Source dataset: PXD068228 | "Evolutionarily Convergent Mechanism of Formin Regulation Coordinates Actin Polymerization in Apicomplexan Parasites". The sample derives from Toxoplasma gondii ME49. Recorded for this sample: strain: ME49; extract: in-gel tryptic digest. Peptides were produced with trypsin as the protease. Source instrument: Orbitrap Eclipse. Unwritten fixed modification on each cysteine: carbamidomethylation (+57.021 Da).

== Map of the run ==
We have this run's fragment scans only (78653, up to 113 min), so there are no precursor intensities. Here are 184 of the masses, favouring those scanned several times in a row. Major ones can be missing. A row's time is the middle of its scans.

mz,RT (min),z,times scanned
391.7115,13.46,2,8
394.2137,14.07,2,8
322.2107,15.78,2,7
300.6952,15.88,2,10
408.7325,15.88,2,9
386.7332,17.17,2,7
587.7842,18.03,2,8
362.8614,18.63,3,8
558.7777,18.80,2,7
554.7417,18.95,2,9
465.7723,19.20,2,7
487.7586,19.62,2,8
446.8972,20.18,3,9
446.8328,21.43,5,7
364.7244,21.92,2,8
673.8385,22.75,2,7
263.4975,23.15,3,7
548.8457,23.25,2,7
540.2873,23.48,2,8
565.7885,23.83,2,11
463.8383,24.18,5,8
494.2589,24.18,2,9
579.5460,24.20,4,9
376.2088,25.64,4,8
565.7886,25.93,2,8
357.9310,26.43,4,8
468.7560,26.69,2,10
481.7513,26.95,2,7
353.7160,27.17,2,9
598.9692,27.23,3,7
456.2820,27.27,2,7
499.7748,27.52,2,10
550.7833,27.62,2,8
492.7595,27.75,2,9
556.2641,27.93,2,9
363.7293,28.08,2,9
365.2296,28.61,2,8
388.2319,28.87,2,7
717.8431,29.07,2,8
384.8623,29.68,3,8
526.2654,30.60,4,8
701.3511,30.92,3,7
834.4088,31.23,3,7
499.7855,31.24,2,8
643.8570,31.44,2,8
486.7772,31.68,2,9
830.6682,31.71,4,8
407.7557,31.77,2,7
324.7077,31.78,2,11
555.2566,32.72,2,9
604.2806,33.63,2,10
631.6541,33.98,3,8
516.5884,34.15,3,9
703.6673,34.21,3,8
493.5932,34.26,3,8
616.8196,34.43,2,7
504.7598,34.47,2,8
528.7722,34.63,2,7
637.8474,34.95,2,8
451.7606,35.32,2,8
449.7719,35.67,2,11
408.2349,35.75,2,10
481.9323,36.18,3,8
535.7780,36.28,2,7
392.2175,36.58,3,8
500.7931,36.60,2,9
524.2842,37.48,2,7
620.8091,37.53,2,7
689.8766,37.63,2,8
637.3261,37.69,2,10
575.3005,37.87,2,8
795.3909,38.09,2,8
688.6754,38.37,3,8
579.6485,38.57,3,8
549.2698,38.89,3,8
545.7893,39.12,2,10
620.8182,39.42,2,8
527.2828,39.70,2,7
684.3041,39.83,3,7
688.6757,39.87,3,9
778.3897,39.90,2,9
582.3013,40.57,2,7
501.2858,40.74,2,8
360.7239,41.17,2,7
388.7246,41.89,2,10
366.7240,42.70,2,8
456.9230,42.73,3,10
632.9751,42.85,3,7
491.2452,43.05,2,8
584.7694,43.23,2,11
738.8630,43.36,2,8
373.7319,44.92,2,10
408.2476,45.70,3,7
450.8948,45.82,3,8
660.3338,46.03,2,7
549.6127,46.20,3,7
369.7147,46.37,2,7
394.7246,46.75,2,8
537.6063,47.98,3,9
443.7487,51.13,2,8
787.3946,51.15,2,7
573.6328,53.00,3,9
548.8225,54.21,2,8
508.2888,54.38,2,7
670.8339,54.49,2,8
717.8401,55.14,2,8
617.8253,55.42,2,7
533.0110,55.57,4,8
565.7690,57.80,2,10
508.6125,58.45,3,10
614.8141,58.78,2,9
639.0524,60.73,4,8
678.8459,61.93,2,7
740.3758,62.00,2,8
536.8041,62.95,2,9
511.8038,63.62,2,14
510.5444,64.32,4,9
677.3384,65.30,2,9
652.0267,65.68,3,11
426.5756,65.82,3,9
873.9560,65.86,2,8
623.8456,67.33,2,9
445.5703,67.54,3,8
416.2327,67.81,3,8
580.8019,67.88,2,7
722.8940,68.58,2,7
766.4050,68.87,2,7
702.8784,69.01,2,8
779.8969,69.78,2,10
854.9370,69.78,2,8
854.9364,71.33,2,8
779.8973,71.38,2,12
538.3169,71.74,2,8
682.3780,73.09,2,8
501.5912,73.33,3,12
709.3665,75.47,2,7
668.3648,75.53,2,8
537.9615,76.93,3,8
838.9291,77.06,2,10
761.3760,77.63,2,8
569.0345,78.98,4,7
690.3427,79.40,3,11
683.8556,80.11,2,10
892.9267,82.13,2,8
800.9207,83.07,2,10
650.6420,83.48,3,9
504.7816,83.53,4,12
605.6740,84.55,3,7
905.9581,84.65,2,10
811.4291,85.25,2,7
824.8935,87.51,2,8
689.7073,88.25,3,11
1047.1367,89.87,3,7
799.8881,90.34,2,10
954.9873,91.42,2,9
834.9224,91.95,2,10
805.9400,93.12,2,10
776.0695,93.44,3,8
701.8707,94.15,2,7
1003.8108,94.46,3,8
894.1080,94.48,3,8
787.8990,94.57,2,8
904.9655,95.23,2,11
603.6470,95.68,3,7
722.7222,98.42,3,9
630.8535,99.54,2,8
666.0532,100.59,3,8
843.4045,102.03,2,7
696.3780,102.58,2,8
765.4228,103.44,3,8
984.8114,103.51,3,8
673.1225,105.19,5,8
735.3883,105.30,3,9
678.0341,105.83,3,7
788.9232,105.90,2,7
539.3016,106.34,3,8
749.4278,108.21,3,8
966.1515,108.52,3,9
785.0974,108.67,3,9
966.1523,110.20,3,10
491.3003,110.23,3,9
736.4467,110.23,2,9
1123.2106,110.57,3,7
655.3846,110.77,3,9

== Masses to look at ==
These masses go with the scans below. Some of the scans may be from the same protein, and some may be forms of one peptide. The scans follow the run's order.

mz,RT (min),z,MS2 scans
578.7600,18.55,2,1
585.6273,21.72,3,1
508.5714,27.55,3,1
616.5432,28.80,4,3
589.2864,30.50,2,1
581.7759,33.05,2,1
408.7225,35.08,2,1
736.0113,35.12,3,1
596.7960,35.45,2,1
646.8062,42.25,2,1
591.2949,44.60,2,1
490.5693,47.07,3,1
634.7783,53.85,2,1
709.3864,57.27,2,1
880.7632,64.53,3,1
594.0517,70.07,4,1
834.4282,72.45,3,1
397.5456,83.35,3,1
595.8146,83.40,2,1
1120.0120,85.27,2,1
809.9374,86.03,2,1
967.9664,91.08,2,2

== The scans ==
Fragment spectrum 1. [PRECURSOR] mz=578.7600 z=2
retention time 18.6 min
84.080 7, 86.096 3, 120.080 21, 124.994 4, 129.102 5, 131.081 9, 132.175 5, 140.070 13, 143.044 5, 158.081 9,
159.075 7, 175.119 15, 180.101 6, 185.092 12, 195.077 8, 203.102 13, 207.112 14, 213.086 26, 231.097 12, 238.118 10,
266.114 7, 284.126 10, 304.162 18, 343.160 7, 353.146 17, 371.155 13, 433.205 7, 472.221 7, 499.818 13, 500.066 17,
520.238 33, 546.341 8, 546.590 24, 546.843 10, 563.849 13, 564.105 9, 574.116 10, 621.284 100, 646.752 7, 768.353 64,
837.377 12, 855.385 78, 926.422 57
Peak annotations: imm. F at 120.080, int AS-CO at 131.081, int AS at 159.075, y1+ at 175.119, a2+ at 203.102, b2-H2O+ at 213.086, b2+ at 231.097, b3-H2O+ at 284.126, y2+ at 304.162, b4-H2O+ at 371.155, y3+ at 433.205, y4+ at 520.238, y5+ at 621.284, y6+ at 768.353, y7-H2O+ at 837.377, y7+ at 855.385, y8+ at 926.422
Candidate peptides: {"ETASFTSEER": 0.99}
From: AP2 domain transcription factor AP2XI-2 (AP2XI2, A0A125YJB8)

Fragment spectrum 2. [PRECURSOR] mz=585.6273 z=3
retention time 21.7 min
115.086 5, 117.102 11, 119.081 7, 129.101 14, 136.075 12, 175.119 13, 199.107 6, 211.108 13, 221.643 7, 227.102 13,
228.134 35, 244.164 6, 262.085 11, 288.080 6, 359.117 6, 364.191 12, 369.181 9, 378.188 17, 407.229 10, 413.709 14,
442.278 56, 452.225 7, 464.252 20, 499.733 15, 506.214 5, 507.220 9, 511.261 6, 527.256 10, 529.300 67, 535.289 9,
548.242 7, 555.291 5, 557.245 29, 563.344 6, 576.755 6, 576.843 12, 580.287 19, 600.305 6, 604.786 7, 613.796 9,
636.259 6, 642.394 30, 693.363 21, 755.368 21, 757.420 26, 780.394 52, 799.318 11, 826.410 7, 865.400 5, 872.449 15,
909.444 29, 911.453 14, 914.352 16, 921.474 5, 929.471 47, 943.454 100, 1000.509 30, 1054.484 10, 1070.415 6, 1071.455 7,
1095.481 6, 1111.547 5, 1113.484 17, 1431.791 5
Peak annotations: y1+ at 175.119, int PE-CO at 199.107, y4++ at 221.643, int PE at 227.102, b6-H2O++ at 369.181, b6++ at 378.188, b7++ at 413.709, y4+ at 442.278, b9++ at 499.733, b4-H2O+ at 511.261, b10-H2O++ at 548.242, b10++ at 557.245, b11-H2O++ at 604.786, y6+ at 642.394, b6+ at 755.368, y7+ at 757.420, b7+ at 826.410, y8+ at 872.449, y9-H2O+ at 911.453, y9+ at 929.471, y10+ at 1000.509, b10-H2O+ at 1095.481, y11-H2O+ at 1111.547, b10+ at 1113.484
Candidate peptides: {"RKEDPEAGDDLSPVAR": 0.99}
From: AP2 domain transcription factor AP2XI-2 (AP2XI2, A0A125YJB8)
Probably co-isolated: VQYSSAAGPYK (2+), giving b2+ at 228.134, y3+ at 407.229, y4+ at 464.252, y5+ at 535.289, y7+ at 693.363, y8+ at 780.394, y9+ at 943.454

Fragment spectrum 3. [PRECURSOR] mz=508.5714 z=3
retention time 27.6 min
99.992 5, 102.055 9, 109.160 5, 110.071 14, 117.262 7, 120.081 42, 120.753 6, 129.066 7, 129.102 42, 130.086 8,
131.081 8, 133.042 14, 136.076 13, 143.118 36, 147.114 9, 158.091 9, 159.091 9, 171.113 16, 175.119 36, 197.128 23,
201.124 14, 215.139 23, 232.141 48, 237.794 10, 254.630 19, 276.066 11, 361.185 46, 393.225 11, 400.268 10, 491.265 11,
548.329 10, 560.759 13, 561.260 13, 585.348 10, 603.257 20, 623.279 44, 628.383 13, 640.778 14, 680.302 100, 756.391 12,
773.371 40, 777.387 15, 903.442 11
Peak annotations: imm. E at 102.055, imm. F at 120.081, int AG at 129.066, a2+ at 143.118, y1-NH3+ at 158.091, b2+ at 171.113, y1+ at 175.119, y2+ at 232.141, y4++ at 254.630, y3+ at 361.185, y5+ at 623.279, y6+ at 680.302, b7+ at 773.371
Candidate peptides: {"GLKTEEDAGDFEGR": 0.99}
From: AP2 domain transcription factor AP2XI-2 (AP2XI2, A0A125YJB8)

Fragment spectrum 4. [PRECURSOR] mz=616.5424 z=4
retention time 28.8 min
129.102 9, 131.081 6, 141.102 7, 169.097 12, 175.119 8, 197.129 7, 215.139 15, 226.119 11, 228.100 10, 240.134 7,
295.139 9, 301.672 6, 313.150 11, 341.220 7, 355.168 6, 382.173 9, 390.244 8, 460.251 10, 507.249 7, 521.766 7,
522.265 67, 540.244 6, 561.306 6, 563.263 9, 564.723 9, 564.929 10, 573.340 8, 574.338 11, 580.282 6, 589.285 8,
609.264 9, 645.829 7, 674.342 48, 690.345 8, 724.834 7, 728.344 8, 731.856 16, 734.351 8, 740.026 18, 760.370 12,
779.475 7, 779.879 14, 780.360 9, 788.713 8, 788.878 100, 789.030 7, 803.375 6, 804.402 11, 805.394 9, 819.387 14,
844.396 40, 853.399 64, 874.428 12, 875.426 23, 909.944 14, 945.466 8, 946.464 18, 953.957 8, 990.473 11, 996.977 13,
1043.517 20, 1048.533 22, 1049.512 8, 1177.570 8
Peak annotations: y1-H2O+ at 129.102, a2+ at 131.081, int PQ at 226.119, b3-H2O+ at 228.100, int SPQ-H2O at 295.139, int SPQ at 313.150, y13+++ at 507.249, b6-H2O+ at 540.244, y4+ at 561.306, y9-H2O++ at 580.282, y9++ at 589.285, y10++ at 645.829, y11++ at 674.342, y5+ at 690.345, y12++ at 731.856, y20+++ at 740.026, y13++ at 760.370, y14-H2O++ at 779.879, y14-NH3++ at 780.360, y14++ at 788.878, y6+ at 819.387, y15-H2O++ at 844.396, y15++ at 853.399, y16++ at 909.944, y18++ at 996.977, y8+ at 1048.533, y9+ at 1177.570
Candidate peptides: {"ASSPQSSLEGGDGLETKEEEREK": 0.99}
From: AP2 domain transcription factor AP2XI-2 (AP2XI2, A0A125YJB8)
Probably co-isolated: STPAADDLPTSR (2+), giving y1+ at 175.119, y4+ at 460.251, y5+ at 573.340, y8+ at 874.428, y9+ at 945.466

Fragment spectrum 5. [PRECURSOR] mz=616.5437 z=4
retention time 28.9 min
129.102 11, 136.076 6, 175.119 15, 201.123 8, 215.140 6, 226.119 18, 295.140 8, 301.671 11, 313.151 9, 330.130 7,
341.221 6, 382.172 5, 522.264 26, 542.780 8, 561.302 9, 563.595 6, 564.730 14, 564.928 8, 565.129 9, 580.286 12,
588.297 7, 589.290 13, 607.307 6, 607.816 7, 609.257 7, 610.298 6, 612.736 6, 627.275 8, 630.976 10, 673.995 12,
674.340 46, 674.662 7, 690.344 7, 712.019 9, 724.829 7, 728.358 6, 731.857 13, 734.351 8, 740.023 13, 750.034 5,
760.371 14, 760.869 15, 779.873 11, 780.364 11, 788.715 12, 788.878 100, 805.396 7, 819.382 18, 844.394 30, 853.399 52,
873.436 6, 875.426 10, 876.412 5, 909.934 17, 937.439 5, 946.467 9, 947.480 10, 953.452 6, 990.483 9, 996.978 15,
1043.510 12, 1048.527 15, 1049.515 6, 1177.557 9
The same precursor as scan 4 and at about the same time. The peaks in common include scan 4's y11++, y12++, y13++, y14++, y15++, y16++, y18++ and y20+++.
Peak annotations: y1-H2O+ at 129.102, int SL at 201.123, int PQ at 226.119, int SPQ-H2O at 295.140, int SPQ at 313.151, y4+ at 561.302, y9-H2O++ at 580.286, y9++ at 589.290, b7-H2O+ at 627.275, y11++ at 674.340, y5+ at 690.344, y12++ at 731.857, y20+++ at 740.023, y13++ at 760.371, y13++ 13C at 760.869, y14-H2O++ at 779.873, y14-NH3++ at 780.364, y14++ at 788.878, y6+ at 819.382, y15-H2O++ at 844.394, y15++ at 853.399, y16++ at 909.934, y7+ at 947.480, y17++ at 953.452, y18++ at 996.978, y8+ at 1048.527, y9+ at 1177.557
Candidate peptides: {"ASSPQSSLEGGDGLETKEEEREK": 0.99}
From: AP2 domain transcription factor AP2XI-2 (AP2XI2, A0A125YJB8)

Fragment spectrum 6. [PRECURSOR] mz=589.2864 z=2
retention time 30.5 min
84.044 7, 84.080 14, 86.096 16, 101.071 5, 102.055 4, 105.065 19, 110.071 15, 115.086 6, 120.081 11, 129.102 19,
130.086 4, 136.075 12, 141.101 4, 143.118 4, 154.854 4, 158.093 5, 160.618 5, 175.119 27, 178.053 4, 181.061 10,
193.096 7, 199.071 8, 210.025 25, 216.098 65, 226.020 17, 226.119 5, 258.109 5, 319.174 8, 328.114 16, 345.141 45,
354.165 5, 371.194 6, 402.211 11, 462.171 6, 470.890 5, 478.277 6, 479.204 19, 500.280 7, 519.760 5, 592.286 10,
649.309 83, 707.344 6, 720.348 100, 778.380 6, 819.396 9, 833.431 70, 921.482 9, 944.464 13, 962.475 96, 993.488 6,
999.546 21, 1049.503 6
Peak annotations: imm. E-H2O at 84.044, imm. L/I at 86.096, imm. Q at 101.071, imm. E at 102.055, y1-NH3+ at 158.093, y1+ at 175.119, b2-NH3+ at 199.071, b2+ at 216.098, int QE at 258.109, y3+ at 319.174, b3-NH3+ at 328.114, b3+ at 345.141, int QEL at 371.194, y4+ at 479.204, y5+ at 592.286, y6+ at 649.309, y7+ at 720.348, y8+ at 833.431, y9-H2O+ at 944.464, y9+ at 962.475
Candidate peptides: {"SQELAGLCGSR": 0.99}
From: AP2 domain transcription factor AP2XI-2 (AP2XI2, A0A125YJB8)

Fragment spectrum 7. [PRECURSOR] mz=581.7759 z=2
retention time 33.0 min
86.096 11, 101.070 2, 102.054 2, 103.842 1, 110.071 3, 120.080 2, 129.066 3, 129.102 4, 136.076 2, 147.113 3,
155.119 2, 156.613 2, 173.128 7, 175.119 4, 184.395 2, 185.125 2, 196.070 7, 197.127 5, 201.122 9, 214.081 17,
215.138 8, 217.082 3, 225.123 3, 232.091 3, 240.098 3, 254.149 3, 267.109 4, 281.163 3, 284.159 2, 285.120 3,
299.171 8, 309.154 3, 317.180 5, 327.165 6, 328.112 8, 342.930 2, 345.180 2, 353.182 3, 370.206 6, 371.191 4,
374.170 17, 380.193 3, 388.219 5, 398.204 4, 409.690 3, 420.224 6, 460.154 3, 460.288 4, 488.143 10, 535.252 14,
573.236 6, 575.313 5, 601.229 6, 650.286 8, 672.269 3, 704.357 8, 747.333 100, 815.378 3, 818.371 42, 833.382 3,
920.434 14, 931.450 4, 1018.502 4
Peak annotations: imm. L/I at 86.096, y1-H2O+ at 129.102, y1+ at 147.113, int SL-CO at 173.128, int SL at 201.122, b3-H2O+ at 214.081, b3+ at 232.091, a4+ at 317.180, b4-H2O+ at 327.165, int PDD at 328.112, b4+ at 345.180, y6++ at 374.170, b5-H2O+ at 398.204, y7++ at 409.690, y3+ at 420.224, int PDDC at 488.143, y4+ at 535.252, int PDDCL at 601.229, y5+ at 650.286, y6+ at 747.333, y7+ at 818.371, y8+ at 931.450, y9+ at 1018.502
Candidate peptides: {"GSSLAPDDCLK": 0.99}
From: AP2 domain transcription factor AP2XI-2 (AP2XI2, A0A125YJB8)

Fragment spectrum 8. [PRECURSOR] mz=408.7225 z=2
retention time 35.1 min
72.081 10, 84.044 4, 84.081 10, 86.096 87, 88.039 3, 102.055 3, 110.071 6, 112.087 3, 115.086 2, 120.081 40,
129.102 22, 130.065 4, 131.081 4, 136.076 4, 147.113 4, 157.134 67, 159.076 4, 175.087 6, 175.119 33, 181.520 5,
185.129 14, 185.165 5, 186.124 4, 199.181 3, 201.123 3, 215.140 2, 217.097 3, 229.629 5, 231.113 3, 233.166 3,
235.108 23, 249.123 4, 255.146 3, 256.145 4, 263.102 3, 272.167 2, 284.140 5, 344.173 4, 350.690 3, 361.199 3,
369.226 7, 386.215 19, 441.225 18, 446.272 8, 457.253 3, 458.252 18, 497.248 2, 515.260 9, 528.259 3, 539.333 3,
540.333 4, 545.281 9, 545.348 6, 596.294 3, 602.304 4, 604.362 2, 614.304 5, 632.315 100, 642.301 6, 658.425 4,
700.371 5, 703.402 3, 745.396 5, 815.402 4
Peak annotations: imm. L/I at 86.096, imm. R-NH3 at 112.087, a2+ at 157.134, y1+ at 175.119, b2+ at 185.129, int LS at 201.123, int PW-CO at 256.145, int PW at 284.140, y2-NH3+ at 344.173, y2+ at 361.199, y3-NH3+ at 441.225, y3+ at 458.252, y4-NH3+ at 528.259, y4+ at 545.281, y5-H2O+ at 614.304, y5+ at 632.315, y6+ at 745.396
Candidate peptides: {"ALSSPWR": 0.99}
From: AP2 domain transcription factor AP2XI-2 (AP2XI2, A0A125YJB8)

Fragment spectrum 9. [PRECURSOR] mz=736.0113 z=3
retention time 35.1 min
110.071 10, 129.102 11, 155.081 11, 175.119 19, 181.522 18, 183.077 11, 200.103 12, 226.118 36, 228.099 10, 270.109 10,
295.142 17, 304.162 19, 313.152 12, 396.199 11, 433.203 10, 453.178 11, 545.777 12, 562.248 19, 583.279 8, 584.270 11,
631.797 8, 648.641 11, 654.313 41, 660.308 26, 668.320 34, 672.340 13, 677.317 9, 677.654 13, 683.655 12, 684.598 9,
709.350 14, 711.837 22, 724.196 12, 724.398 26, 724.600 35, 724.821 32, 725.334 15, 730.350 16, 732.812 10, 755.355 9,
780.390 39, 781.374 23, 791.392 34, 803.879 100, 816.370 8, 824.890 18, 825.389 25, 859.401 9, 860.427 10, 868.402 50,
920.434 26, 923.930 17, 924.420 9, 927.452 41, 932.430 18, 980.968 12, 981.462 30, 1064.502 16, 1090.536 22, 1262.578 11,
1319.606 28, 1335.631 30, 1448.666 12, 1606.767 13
Against scan 4, this peptide measures about 257.13 Da lighter. Moved by the same mass, divided by the ion's charge: scan 4's y6+ to 562.248 (y4+ here), y8+ to 791.392 (y6+ here), y9+ to 920.434 (y7+ here), y11++ to 545.777 (y9++ here), y13++ to 631.797 (y11++ here).
Peak annotations: y1+ at 175.119, b3-H2O+ at 228.099, int SPQ-H2O at 295.142, y2+ at 304.162, int SPQ at 313.152, y6++ at 396.199, y3+ at 433.203, y9++ at 545.777, y4+ at 562.248, y11++ at 631.797, y18+++ at 654.313, y12++ at 660.308, y5-H2O+ at 672.340, y13++ at 724.821, y14++ at 781.374, y6+ at 791.392, y15-NH3++ at 816.370, y15++ at 824.890, y15++ 13C at 825.389, y16-H2O++ at 859.401, y16++ at 868.402, y7+ at 920.434, y17-NH3++ at 923.930, y17++ at 932.430, y18++ at 980.968, y9+ at 1090.536, y11+ at 1262.578, y12+ at 1319.606, y13+ at 1448.666
Candidate peptides: {"ASSPQSSLEGGDGLETKEEER": 0.99}
From: AP2 domain transcription factor AP2XI-2 (AP2XI2, A0A125YJB8)
Probably co-isolated: QASSNLPSSPSSHFASSSSSVR (3+), giving b2+ at 200.103, y7+ at 709.350, y8+ at 780.390, y9+ at 927.452, y13+ at 1335.631

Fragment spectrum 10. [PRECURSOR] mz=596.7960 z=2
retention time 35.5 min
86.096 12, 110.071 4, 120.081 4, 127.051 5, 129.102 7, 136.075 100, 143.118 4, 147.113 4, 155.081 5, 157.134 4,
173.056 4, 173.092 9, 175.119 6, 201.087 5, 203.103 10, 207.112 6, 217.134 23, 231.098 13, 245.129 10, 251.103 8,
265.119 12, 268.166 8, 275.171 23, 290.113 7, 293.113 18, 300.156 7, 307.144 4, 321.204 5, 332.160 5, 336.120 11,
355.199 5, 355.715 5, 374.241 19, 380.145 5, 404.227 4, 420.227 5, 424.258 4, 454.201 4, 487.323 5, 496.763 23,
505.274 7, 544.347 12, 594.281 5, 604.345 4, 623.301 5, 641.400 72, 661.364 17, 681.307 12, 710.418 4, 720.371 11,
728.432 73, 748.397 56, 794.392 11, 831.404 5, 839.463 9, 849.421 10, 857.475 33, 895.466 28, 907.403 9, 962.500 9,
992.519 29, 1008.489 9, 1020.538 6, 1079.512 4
Peak annotations: imm. L/I at 86.096, y1-H2O+ at 129.102, imm. Y at 136.075, y1+ at 147.113, int PG at 155.081, b2+ at 173.056, int YE-CO at 265.119, int PGL at 268.166, y3+ at 275.171, int YE at 293.113, y7++ at 321.204, b3+ at 336.120, int SPGL at 355.199, y8-H2O++ at 355.715, y4+ at 374.241, int YES at 380.145, int PGLVG at 424.258, y5+ at 487.323, y6+ at 544.347, y7+ at 641.400, y8-H2O+ at 710.418, y8+ at 728.432, y9-H2O+ at 839.463, y9+ at 857.475, y10+ at 1020.538
Candidate peptides: {"GDYESPGLVGAK": 0.99}
From: AP2 domain transcription factor AP2XI-2 (AP2XI2, A0A125YJB8)

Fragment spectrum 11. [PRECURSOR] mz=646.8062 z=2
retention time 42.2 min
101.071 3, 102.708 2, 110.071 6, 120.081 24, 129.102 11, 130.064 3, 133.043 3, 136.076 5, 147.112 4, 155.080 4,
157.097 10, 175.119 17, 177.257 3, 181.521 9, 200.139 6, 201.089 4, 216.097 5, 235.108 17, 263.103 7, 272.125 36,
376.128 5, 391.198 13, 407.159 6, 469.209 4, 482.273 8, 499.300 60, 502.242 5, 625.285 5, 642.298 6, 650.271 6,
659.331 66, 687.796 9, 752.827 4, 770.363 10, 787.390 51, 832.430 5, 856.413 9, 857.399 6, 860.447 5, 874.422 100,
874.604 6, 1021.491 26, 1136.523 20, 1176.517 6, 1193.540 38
Peak annotations: imm. Q at 101.071, imm. F at 120.081, a2+ at 129.102, imm. C(cam) at 133.043, b2+ at 157.097, y1+ at 175.119, int SQ at 216.097, int FS at 235.108, int DF at 263.103, b3+ at 272.125, int SQC at 376.128, int GDFS at 407.159, y4-NH3+ at 482.273, y4+ at 499.300, y8-H2O++ at 502.242, y5+ at 659.331, y6-NH3+ at 770.363, y6+ at 787.390, y7-H2O+ at 856.413, y7-NH3+ at 857.399, y7+ at 874.422, y8+ at 1021.491, y9+ at 1136.523, y10-NH3+ at 1176.517, y10+ at 1193.540
Candidate peptides: {"VGDFSQCPNLR": 0.99}
From: AP2 domain transcription factor AP2XI-2 (AP2XI2, A0A125YJB8)

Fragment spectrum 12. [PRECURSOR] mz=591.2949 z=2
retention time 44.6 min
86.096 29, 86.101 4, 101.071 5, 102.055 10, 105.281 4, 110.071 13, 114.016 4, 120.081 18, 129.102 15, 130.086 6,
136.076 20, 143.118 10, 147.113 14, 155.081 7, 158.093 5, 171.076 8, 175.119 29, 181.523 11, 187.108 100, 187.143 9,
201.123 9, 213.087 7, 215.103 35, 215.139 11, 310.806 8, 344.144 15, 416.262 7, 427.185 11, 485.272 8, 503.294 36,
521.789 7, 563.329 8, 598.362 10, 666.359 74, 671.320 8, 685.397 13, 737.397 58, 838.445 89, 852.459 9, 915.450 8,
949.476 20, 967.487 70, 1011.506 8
Peak annotations: imm. E at 102.055, imm. Y at 136.076, y1-NH3+ at 158.093, y1+ at 175.119, a2+ at 187.108, b2+ at 215.103, b3+ at 344.144, y4+ at 416.262, b4-H2O+ at 427.185, y5+ at 503.294, y6+ at 666.359, y7+ at 737.397, y8+ at 838.445, y9-H2O+ at 949.476, y9+ at 967.487
Candidate peptides: {"DVETAYSAVAR": 0.99}
From: AP2 domain transcription factor AP2XI-2 (AP2XI2, A0A125YJB8)

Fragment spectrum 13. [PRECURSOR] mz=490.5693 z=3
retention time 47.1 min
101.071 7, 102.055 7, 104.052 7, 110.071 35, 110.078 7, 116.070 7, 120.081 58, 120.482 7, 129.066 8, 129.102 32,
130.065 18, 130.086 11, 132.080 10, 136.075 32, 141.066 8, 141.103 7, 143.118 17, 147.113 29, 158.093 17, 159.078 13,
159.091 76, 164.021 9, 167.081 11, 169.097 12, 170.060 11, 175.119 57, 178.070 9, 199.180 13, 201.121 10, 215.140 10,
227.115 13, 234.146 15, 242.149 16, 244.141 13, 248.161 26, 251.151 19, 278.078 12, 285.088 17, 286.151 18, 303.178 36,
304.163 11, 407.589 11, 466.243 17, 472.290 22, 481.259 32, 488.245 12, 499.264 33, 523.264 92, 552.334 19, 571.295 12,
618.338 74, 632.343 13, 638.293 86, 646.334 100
Peak annotations: int GA-CO at 101.071, imm. F at 120.081, int GA at 129.066, imm. Y at 136.075, int AS-H2O at 141.066, int PA-CO at 141.103, y1-NH3+ at 158.093, int AS at 159.078, imm. W at 159.091, int PA at 169.097, y1+ at 175.119, b2-NH3+ at 227.115, b2+ at 244.141, y3-NH3+ at 286.151, y3+ at 303.178, y4+ at 466.243, b5+ at 499.264, y5+ at 523.264, a6+ at 618.338, y6+ at 638.293, b6+ at 646.334
Candidate peptides: {"SRPASFWDGYGAR": 0.99}
From: AP2 domain transcription factor AP2XI-2 (AP2XI2, A0A125YJB8)

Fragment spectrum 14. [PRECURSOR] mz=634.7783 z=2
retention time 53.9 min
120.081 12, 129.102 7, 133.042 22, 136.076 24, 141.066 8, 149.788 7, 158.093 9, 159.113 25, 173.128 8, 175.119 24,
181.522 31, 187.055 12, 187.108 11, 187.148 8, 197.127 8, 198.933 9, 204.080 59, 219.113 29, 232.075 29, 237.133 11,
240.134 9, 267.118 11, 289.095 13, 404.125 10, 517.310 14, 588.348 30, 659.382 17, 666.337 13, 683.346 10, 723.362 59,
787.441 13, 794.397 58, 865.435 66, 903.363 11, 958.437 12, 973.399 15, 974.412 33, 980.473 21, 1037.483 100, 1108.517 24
Peak annotations: imm. F at 120.081, a1+ at 133.042, y1-NH3+ at 158.093, y1+ at 175.119, a2+ at 204.080, b2+ at 232.075, b3+ at 289.095, b4+ at 404.125, y5+ at 666.337, y6+ at 723.362, y7+ at 794.397, y8+ at 865.435, y9+ at 980.473, y10+ at 1037.483, y11+ at 1108.517
Candidate peptides: {"CAGDAAGFSWAR": 0.99}
From: AP2 domain transcription factor AP2XI-2 (AP2XI2, A0A125YJB8)
Probably co-isolated: GTPTAAQAAADCQAASAALR (3+), giving y5+ at 517.310, y6+ at 588.348, y7+ at 659.382, y8+ at 787.441

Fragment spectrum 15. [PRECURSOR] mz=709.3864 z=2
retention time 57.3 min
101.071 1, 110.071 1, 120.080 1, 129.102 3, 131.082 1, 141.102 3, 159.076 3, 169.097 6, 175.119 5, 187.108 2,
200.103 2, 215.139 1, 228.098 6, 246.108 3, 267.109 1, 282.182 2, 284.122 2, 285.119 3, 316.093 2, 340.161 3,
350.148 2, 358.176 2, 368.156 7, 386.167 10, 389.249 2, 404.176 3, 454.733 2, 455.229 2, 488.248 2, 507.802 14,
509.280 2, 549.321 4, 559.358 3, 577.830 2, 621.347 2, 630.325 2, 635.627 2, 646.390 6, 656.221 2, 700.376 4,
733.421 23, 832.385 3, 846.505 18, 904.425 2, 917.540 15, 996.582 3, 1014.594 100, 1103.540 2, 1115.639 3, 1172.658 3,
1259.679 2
Peak annotations: a2+ at 131.082, int PA-CO at 141.102, b2+ at 159.076, int PA at 169.097, y1+ at 175.119, int LT at 215.139, b3-H2O+ at 228.098, b3+ at 246.108, int PAL at 282.182, b4-H2O+ at 285.119, b5-H2O+ at 386.167, y3+ at 389.249, b5+ at 404.176, y10++ at 507.802, y11-H2O++ at 549.321, y5+ at 559.358, y12-H2O++ at 577.830, y13-H2O++ at 621.347, y6+ at 646.390, precursor-H2O++ at 700.376, y7+ at 733.421, y8+ at 846.505, y9+ at 917.540, y10-H2O+ at 996.582, y10+ at 1014.594, y11+ at 1115.639, y12+ at 1172.658, y13+ at 1259.679
Candidate peptides: {"GTSGTPALSSGILTR": 0.99}
From: AP2 domain transcription factor AP2XI-2 (AP2XI2, A0A125YJB8)

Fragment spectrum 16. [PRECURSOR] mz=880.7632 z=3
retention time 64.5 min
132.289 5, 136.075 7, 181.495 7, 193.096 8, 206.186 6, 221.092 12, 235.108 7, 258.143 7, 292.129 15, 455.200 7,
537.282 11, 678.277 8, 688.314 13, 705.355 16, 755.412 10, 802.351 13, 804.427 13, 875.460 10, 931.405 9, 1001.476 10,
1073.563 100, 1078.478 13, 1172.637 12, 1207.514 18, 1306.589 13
Peak annotations: int AVS at 258.143, y11++ at 537.282, y7+ at 705.355, y8+ at 804.427, y9+ at 875.460, y11+ at 1073.563, y12+ at 1172.637
Candidate peptides: {"TSSSTSASSTSDANALVPTAVGSEAVSR": 0.60}
From: AP2 domain transcription factor AP2XI-2 (AP2XI2, A0A125YJB8), if the peptide is right

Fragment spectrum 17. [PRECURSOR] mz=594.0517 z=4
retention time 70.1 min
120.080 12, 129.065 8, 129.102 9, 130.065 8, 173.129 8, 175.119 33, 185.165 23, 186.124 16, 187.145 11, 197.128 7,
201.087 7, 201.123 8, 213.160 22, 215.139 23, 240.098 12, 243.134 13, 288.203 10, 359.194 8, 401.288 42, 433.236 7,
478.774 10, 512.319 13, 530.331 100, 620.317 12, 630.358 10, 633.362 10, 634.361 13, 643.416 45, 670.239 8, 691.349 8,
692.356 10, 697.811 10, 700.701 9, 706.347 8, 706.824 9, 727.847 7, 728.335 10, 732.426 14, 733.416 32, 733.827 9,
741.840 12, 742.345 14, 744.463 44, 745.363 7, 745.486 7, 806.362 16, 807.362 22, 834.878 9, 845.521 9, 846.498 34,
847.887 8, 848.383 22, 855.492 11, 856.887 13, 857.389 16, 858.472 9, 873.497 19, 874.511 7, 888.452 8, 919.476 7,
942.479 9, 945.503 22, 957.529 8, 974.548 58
Peak annotations: y1+ at 175.119, int TL-CO at 187.145, int TL-H2O at 197.128, int AE at 201.087, int TL at 215.139, b2-NH3+ at 240.098, int LE at 243.134, y2+ at 288.203, y3+ at 401.288, y4-H2O+ at 512.319, y4+ at 530.331, y5+ at 643.416, b7-H2O+ at 670.239, b14-H2O++ at 741.840, b14-H2O++ 13C at 742.345, y6+ at 744.463, b15-H2O++ at 806.362, y7-H2O+ at 855.492, b16-H2O++ at 856.887, b16-H2O++ 13C at 857.389
Candidate peptides: {"QQGGDSDKRPWSSAETLELLR": 0.90}
From: AP2 domain transcription factor AP2XI-2 (AP2XI2, A0A125YJB8)

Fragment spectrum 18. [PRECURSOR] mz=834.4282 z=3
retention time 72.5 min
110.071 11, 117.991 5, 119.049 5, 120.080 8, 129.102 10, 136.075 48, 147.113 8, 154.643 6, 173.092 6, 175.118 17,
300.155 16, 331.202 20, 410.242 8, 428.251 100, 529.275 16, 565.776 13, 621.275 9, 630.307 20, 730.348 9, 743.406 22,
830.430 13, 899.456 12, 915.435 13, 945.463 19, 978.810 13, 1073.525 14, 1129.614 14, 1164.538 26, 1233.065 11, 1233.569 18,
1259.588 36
Peak annotations: y1-H2O+ at 129.102, y1+ at 147.113, int AT at 173.092, int GEL at 300.155, y3+ at 331.202, y4-H2O+ at 410.242, y4+ at 428.251, b5+ at 529.275, b11++ at 565.776, b14++ at 730.348, b7+ at 743.406, b8+ at 830.430, b18-H2O++ at 915.435, b9+ at 945.463, b10+ at 1073.525, y11+ at 1129.614, b12+ at 1259.588
Candidate peptides: {"RTEAATLSDQGELSSAETLLPPSK": 0.99}
From: AP2 domain transcription factor AP2XI-2 (AP2XI2, A0A125YJB8)

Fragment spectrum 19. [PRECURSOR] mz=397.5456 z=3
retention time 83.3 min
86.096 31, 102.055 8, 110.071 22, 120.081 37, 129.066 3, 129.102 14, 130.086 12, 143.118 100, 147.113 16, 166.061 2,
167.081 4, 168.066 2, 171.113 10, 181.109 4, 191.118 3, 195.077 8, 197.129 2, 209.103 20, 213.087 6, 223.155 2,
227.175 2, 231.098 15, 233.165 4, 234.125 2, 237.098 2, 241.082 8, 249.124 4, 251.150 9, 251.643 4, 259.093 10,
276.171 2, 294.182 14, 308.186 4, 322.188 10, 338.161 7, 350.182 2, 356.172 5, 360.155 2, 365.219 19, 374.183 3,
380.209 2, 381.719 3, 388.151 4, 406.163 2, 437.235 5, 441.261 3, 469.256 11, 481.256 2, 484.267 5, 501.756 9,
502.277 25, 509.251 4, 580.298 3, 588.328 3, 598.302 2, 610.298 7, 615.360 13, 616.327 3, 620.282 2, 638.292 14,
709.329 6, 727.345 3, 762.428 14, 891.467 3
Peak annotations: imm. L/I at 86.096, imm. E at 102.055, imm. H at 110.071, imm. F at 120.081, y1-H2O+ at 129.102, y1-NH3+ at 130.086, a2+ at 143.118, y1+ at 147.113, b2+ at 171.113, int HA-CO at 181.109, int HA at 209.103, int LH-CO at 223.155, int EE-CO at 231.098, int EE-H2O at 241.082, int LH at 251.150, y4++ at 251.643, int EE at 259.093, y2-H2O+ at 276.171, y2+ at 294.182, y5++ at 308.186, int LHA at 322.188, int HAF at 356.172, y3+ at 365.219, y6++ at 381.719, int EEF-H2O at 388.151, int EEF at 406.163, y7-H2O++ at 437.235, int FLHA at 469.256, y4-H2O+ at 484.267, y8-H2O++ at 501.756, y4+ at 502.277, y5+ at 615.360, y6+ at 762.428, y7+ at 891.467
Candidate peptides: {"GIEEFLHAFK": 0.99}
From: AP2 domain transcription factor AP2XI-2 (AP2XI2, A0A125YJB8)

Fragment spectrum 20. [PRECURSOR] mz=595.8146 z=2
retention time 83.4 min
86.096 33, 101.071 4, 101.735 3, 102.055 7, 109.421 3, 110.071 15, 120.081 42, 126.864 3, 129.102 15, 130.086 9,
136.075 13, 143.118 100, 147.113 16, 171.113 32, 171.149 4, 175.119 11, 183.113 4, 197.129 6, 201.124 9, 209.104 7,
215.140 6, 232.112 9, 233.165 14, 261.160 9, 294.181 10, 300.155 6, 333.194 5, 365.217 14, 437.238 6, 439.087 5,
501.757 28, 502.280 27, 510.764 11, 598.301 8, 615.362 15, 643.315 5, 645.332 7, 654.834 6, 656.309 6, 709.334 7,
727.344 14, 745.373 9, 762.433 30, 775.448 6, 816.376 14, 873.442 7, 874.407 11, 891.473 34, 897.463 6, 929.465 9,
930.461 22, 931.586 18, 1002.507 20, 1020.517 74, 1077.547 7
The same neutral mass as scan 19, at another charge and at about the same time. Recurring here: scan 19's b2+, y1+, y2+, y3+, y4+, y5+, y6+ and y7+.
Peak annotations: imm. L/I at 86.096, imm. E at 102.055, imm. H at 110.071, imm. F at 120.081, y1-H2O+ at 129.102, y1-NH3+ at 130.086, a2+ at 143.118, y1+ at 147.113, b2+ at 171.113, int HA at 209.104, int FL-CO at 233.165, int FL at 261.160, y2+ at 294.181, b3+ at 300.155, y3+ at 365.217, y7-H2O++ at 437.238, y8-H2O++ at 501.757, y4+ at 502.280, y8++ at 510.764, y5+ at 615.362, y6+ at 762.433, y7+ at 891.473, y8-H2O+ at 1002.507, y8+ at 1020.517
Candidate peptides: {"GIEEFLHAFK": 0.99}
From: AP2 domain transcription factor AP2XI-2 (AP2XI2, A0A125YJB8)

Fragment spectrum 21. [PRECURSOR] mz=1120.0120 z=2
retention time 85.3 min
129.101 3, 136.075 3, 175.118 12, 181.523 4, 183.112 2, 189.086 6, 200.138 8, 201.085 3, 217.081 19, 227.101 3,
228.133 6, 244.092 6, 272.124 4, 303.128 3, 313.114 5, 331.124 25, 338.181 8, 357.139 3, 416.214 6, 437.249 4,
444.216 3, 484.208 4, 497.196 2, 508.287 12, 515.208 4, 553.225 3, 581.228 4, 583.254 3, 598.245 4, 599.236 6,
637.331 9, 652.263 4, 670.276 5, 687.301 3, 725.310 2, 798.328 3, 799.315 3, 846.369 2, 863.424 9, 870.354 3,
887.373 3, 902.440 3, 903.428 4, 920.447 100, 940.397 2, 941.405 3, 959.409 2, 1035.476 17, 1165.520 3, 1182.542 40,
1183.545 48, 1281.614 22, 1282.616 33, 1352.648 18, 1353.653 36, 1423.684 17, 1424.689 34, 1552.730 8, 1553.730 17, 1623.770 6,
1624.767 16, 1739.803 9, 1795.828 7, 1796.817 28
Peak annotations: imm. Y at 136.075, y1+ at 175.118, a2+ at 189.086, int NI-CO at 200.138, int AE at 201.085, b2+ at 217.081, int PE at 227.101, int NI at 228.133, int EN at 244.092, int AEA at 272.124, a3+ at 303.128, b3-H2O+ at 313.114, b3+ at 331.124, y2+ at 338.181, y3+ at 437.249, b5-NH3+ at 484.208, y4+ at 508.287, y10-NH3++ at 583.254, b6-H2O+ at 598.245, b6-NH3+ at 599.236, y5+ at 637.331, b7-NH3+ at 670.276, b7+ at 687.301, b8-H2O+ at 798.328, b8-NH3+ at 799.315, y7+ at 863.424, b9-NH3+ at 870.354, b9+ at 887.373, y8-H2O+ at 902.440, y8-NH3+ at 903.428, y8+ at 920.447, b10-H2O+ at 940.397, y9+ at 1035.476, y10-NH3+ at 1165.520, y10+ at 1182.542, y10+ 13C at 1183.545, y11+ at 1281.614, y11+ 13C at 1282.616, y12+ at 1352.648, y13+ at 1423.684, y14+ at 1552.730, y15+ at 1623.770, y17+ at 1795.828
Candidate peptides: {"SENIGDAEAAVFDGPEEAVYR": 0.99}
From: AP2 domain transcription factor AP2XI-2 (AP2XI2, A0A125YJB8)

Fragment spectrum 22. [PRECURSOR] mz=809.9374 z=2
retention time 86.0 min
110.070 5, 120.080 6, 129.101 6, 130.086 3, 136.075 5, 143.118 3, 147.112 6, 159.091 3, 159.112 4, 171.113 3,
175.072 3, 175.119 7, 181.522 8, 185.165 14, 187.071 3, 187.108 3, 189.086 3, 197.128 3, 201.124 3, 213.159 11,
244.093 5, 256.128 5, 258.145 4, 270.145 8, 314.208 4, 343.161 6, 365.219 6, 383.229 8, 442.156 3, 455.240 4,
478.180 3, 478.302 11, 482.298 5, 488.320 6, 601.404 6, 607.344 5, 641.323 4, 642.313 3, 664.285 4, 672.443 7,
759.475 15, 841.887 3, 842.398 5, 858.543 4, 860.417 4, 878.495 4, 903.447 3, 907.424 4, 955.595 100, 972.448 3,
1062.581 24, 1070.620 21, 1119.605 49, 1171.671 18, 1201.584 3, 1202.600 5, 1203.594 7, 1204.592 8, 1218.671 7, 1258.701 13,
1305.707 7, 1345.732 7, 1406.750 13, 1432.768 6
Peak annotations: a2+ at 159.112, int SS at 175.072, y1+ at 175.119, b2+ at 187.108, int ST at 189.086, int PV at 197.128, int LS at 201.124, b3-H2O+ at 256.128, int VSA at 258.145, b4-H2O+ at 343.161, y9++ at 478.302, y4+ at 488.320, y5+ at 601.404, b7+ at 664.285, y6+ at 672.443, y7+ at 759.475, b9-H2O+ at 842.398, y8+ at 858.543, y9+ at 955.595, y10+ at 1070.620, y11+ at 1171.671, y12+ at 1258.701, y13+ at 1345.732, y14+ at 1432.768
Candidate peptides: {"VSSSSTDPVSALSLLR": 0.99}
From: AP2 domain transcription factor AP2XI-2 (AP2XI2, A0A125YJB8)
Probably co-isolated: IVTSVGPSSAIEFALK (2+), giving y1+ at 147.112, b2+ at 213.159, b3+ at 314.208, y5+ at 607.344, y8+ at 878.495, y10+ at 1062.581, y11+ at 1119.605, y12+ at 1218.671, y13+ at 1305.707, y14+ at 1406.750

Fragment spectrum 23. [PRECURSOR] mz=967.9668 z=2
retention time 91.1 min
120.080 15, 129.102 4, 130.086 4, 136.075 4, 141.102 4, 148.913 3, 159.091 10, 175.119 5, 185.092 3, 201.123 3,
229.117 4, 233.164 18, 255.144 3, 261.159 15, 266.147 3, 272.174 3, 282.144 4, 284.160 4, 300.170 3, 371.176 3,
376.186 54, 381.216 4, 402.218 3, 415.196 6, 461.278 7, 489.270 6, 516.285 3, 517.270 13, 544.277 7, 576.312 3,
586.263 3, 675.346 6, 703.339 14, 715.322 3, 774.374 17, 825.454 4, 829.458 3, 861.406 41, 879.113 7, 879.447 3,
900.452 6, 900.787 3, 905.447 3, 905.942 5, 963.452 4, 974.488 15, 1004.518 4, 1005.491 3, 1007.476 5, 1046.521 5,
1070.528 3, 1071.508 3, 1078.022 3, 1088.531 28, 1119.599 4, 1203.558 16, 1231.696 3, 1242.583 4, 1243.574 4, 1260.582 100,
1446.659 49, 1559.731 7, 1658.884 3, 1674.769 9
Peak annotations: imm. F at 120.080, imm. W at 159.091, y1+ at 175.119, int LS at 201.123, int LD at 229.117, a2+ at 233.164, y2-NH3+ at 255.144, b2+ at 261.159, y2+ at 272.174, int LW at 300.170, b3+ at 376.186, int DLW at 415.196, a4+ at 461.278, b4+ at 489.270, y5+ at 517.270, b5+ at 675.346, y7+ at 703.339, y14-NH3++ at 715.322, y8+ at 774.374, y9+ at 861.406, y10+ at 974.488, y11-H2O+ at 1070.528, y11-NH3+ at 1071.508, y11+ at 1088.531, y12+ at 1203.558, y13+ at 1260.582, y14+ at 1446.659, y15+ at 1559.731, y16+ at 1674.769
Candidate peptides: {"FLDLWGDNLSAGESTGPR": 0.99}
From: AP2 domain transcription factor AP2XI-2 (AP2XI2, A0A125YJB8)

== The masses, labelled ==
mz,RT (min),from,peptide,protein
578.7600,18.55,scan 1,ETASFTSEER,AP2XI2
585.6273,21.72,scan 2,RKEDPEAGDDLSPVAR,AP2XI2
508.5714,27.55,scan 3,GLKTEEDAGDFEGR,AP2XI2
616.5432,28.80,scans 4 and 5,ASSPQSSLEGGDGLETKEEEREK,AP2XI2
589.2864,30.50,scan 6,SQELAGLCGSR,AP2XI2
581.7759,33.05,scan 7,GSSLAPDDCLK,AP2XI2
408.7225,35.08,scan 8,ALSSPWR,AP2XI2
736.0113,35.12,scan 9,ASSPQSSLEGGDGLETKEEER,AP2XI2
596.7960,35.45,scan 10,GDYESPGLVGAK,AP2XI2
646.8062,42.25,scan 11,VGDFSQCPNLR,AP2XI2
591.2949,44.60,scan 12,DVETAYSAVAR,AP2XI2
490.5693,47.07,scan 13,SRPASFWDGYGAR,AP2XI2
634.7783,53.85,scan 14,CAGDAAGFSWAR,AP2XI2
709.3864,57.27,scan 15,GTSGTPALSSGILTR,AP2XI2
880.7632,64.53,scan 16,TSSSTSASSTSDANALVPTAVGSEAVSR (uncertain),"AP2XI2, if the peptide is right"
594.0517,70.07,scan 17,QQGGDSDKRPWSSAETLELLR,AP2XI2
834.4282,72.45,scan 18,RTEAATLSDQGELSSAETLLPPSK,AP2XI2
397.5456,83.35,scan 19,GIEEFLHAFK,AP2XI2
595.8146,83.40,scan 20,GIEEFLHAFK,AP2XI2
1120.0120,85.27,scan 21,SENIGDAEAAVFDGPEEAVYR,AP2XI2
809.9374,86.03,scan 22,VSSSSTDPVSALSLLR,AP2XI2
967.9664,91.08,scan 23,FLDLWGDNLSAGESTGPR,AP2XI2

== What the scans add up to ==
- Scans 1, 2, 3, 4, 5, 6, 7, 8, 9, 10, 11, 12, 13, 14, 15, 17, 18, 19, 20, 21, 22 and 23: 20 peptides of AP2 domain transcription factor AP2XI-2 (AP2XI2, A0A125YJB8). These scans cover residues 30-45, 62-72, 191-213, 403-409, 465-475, 641-661, 729-739, 771-791, 946-960, 1015-1024, 1027-1050, 1062-1075, 1085-1095, 1148-1160, 1170-1179, 1228-1257 and 1277-1304 of its 2243 residues. Scan 16 may belong here too.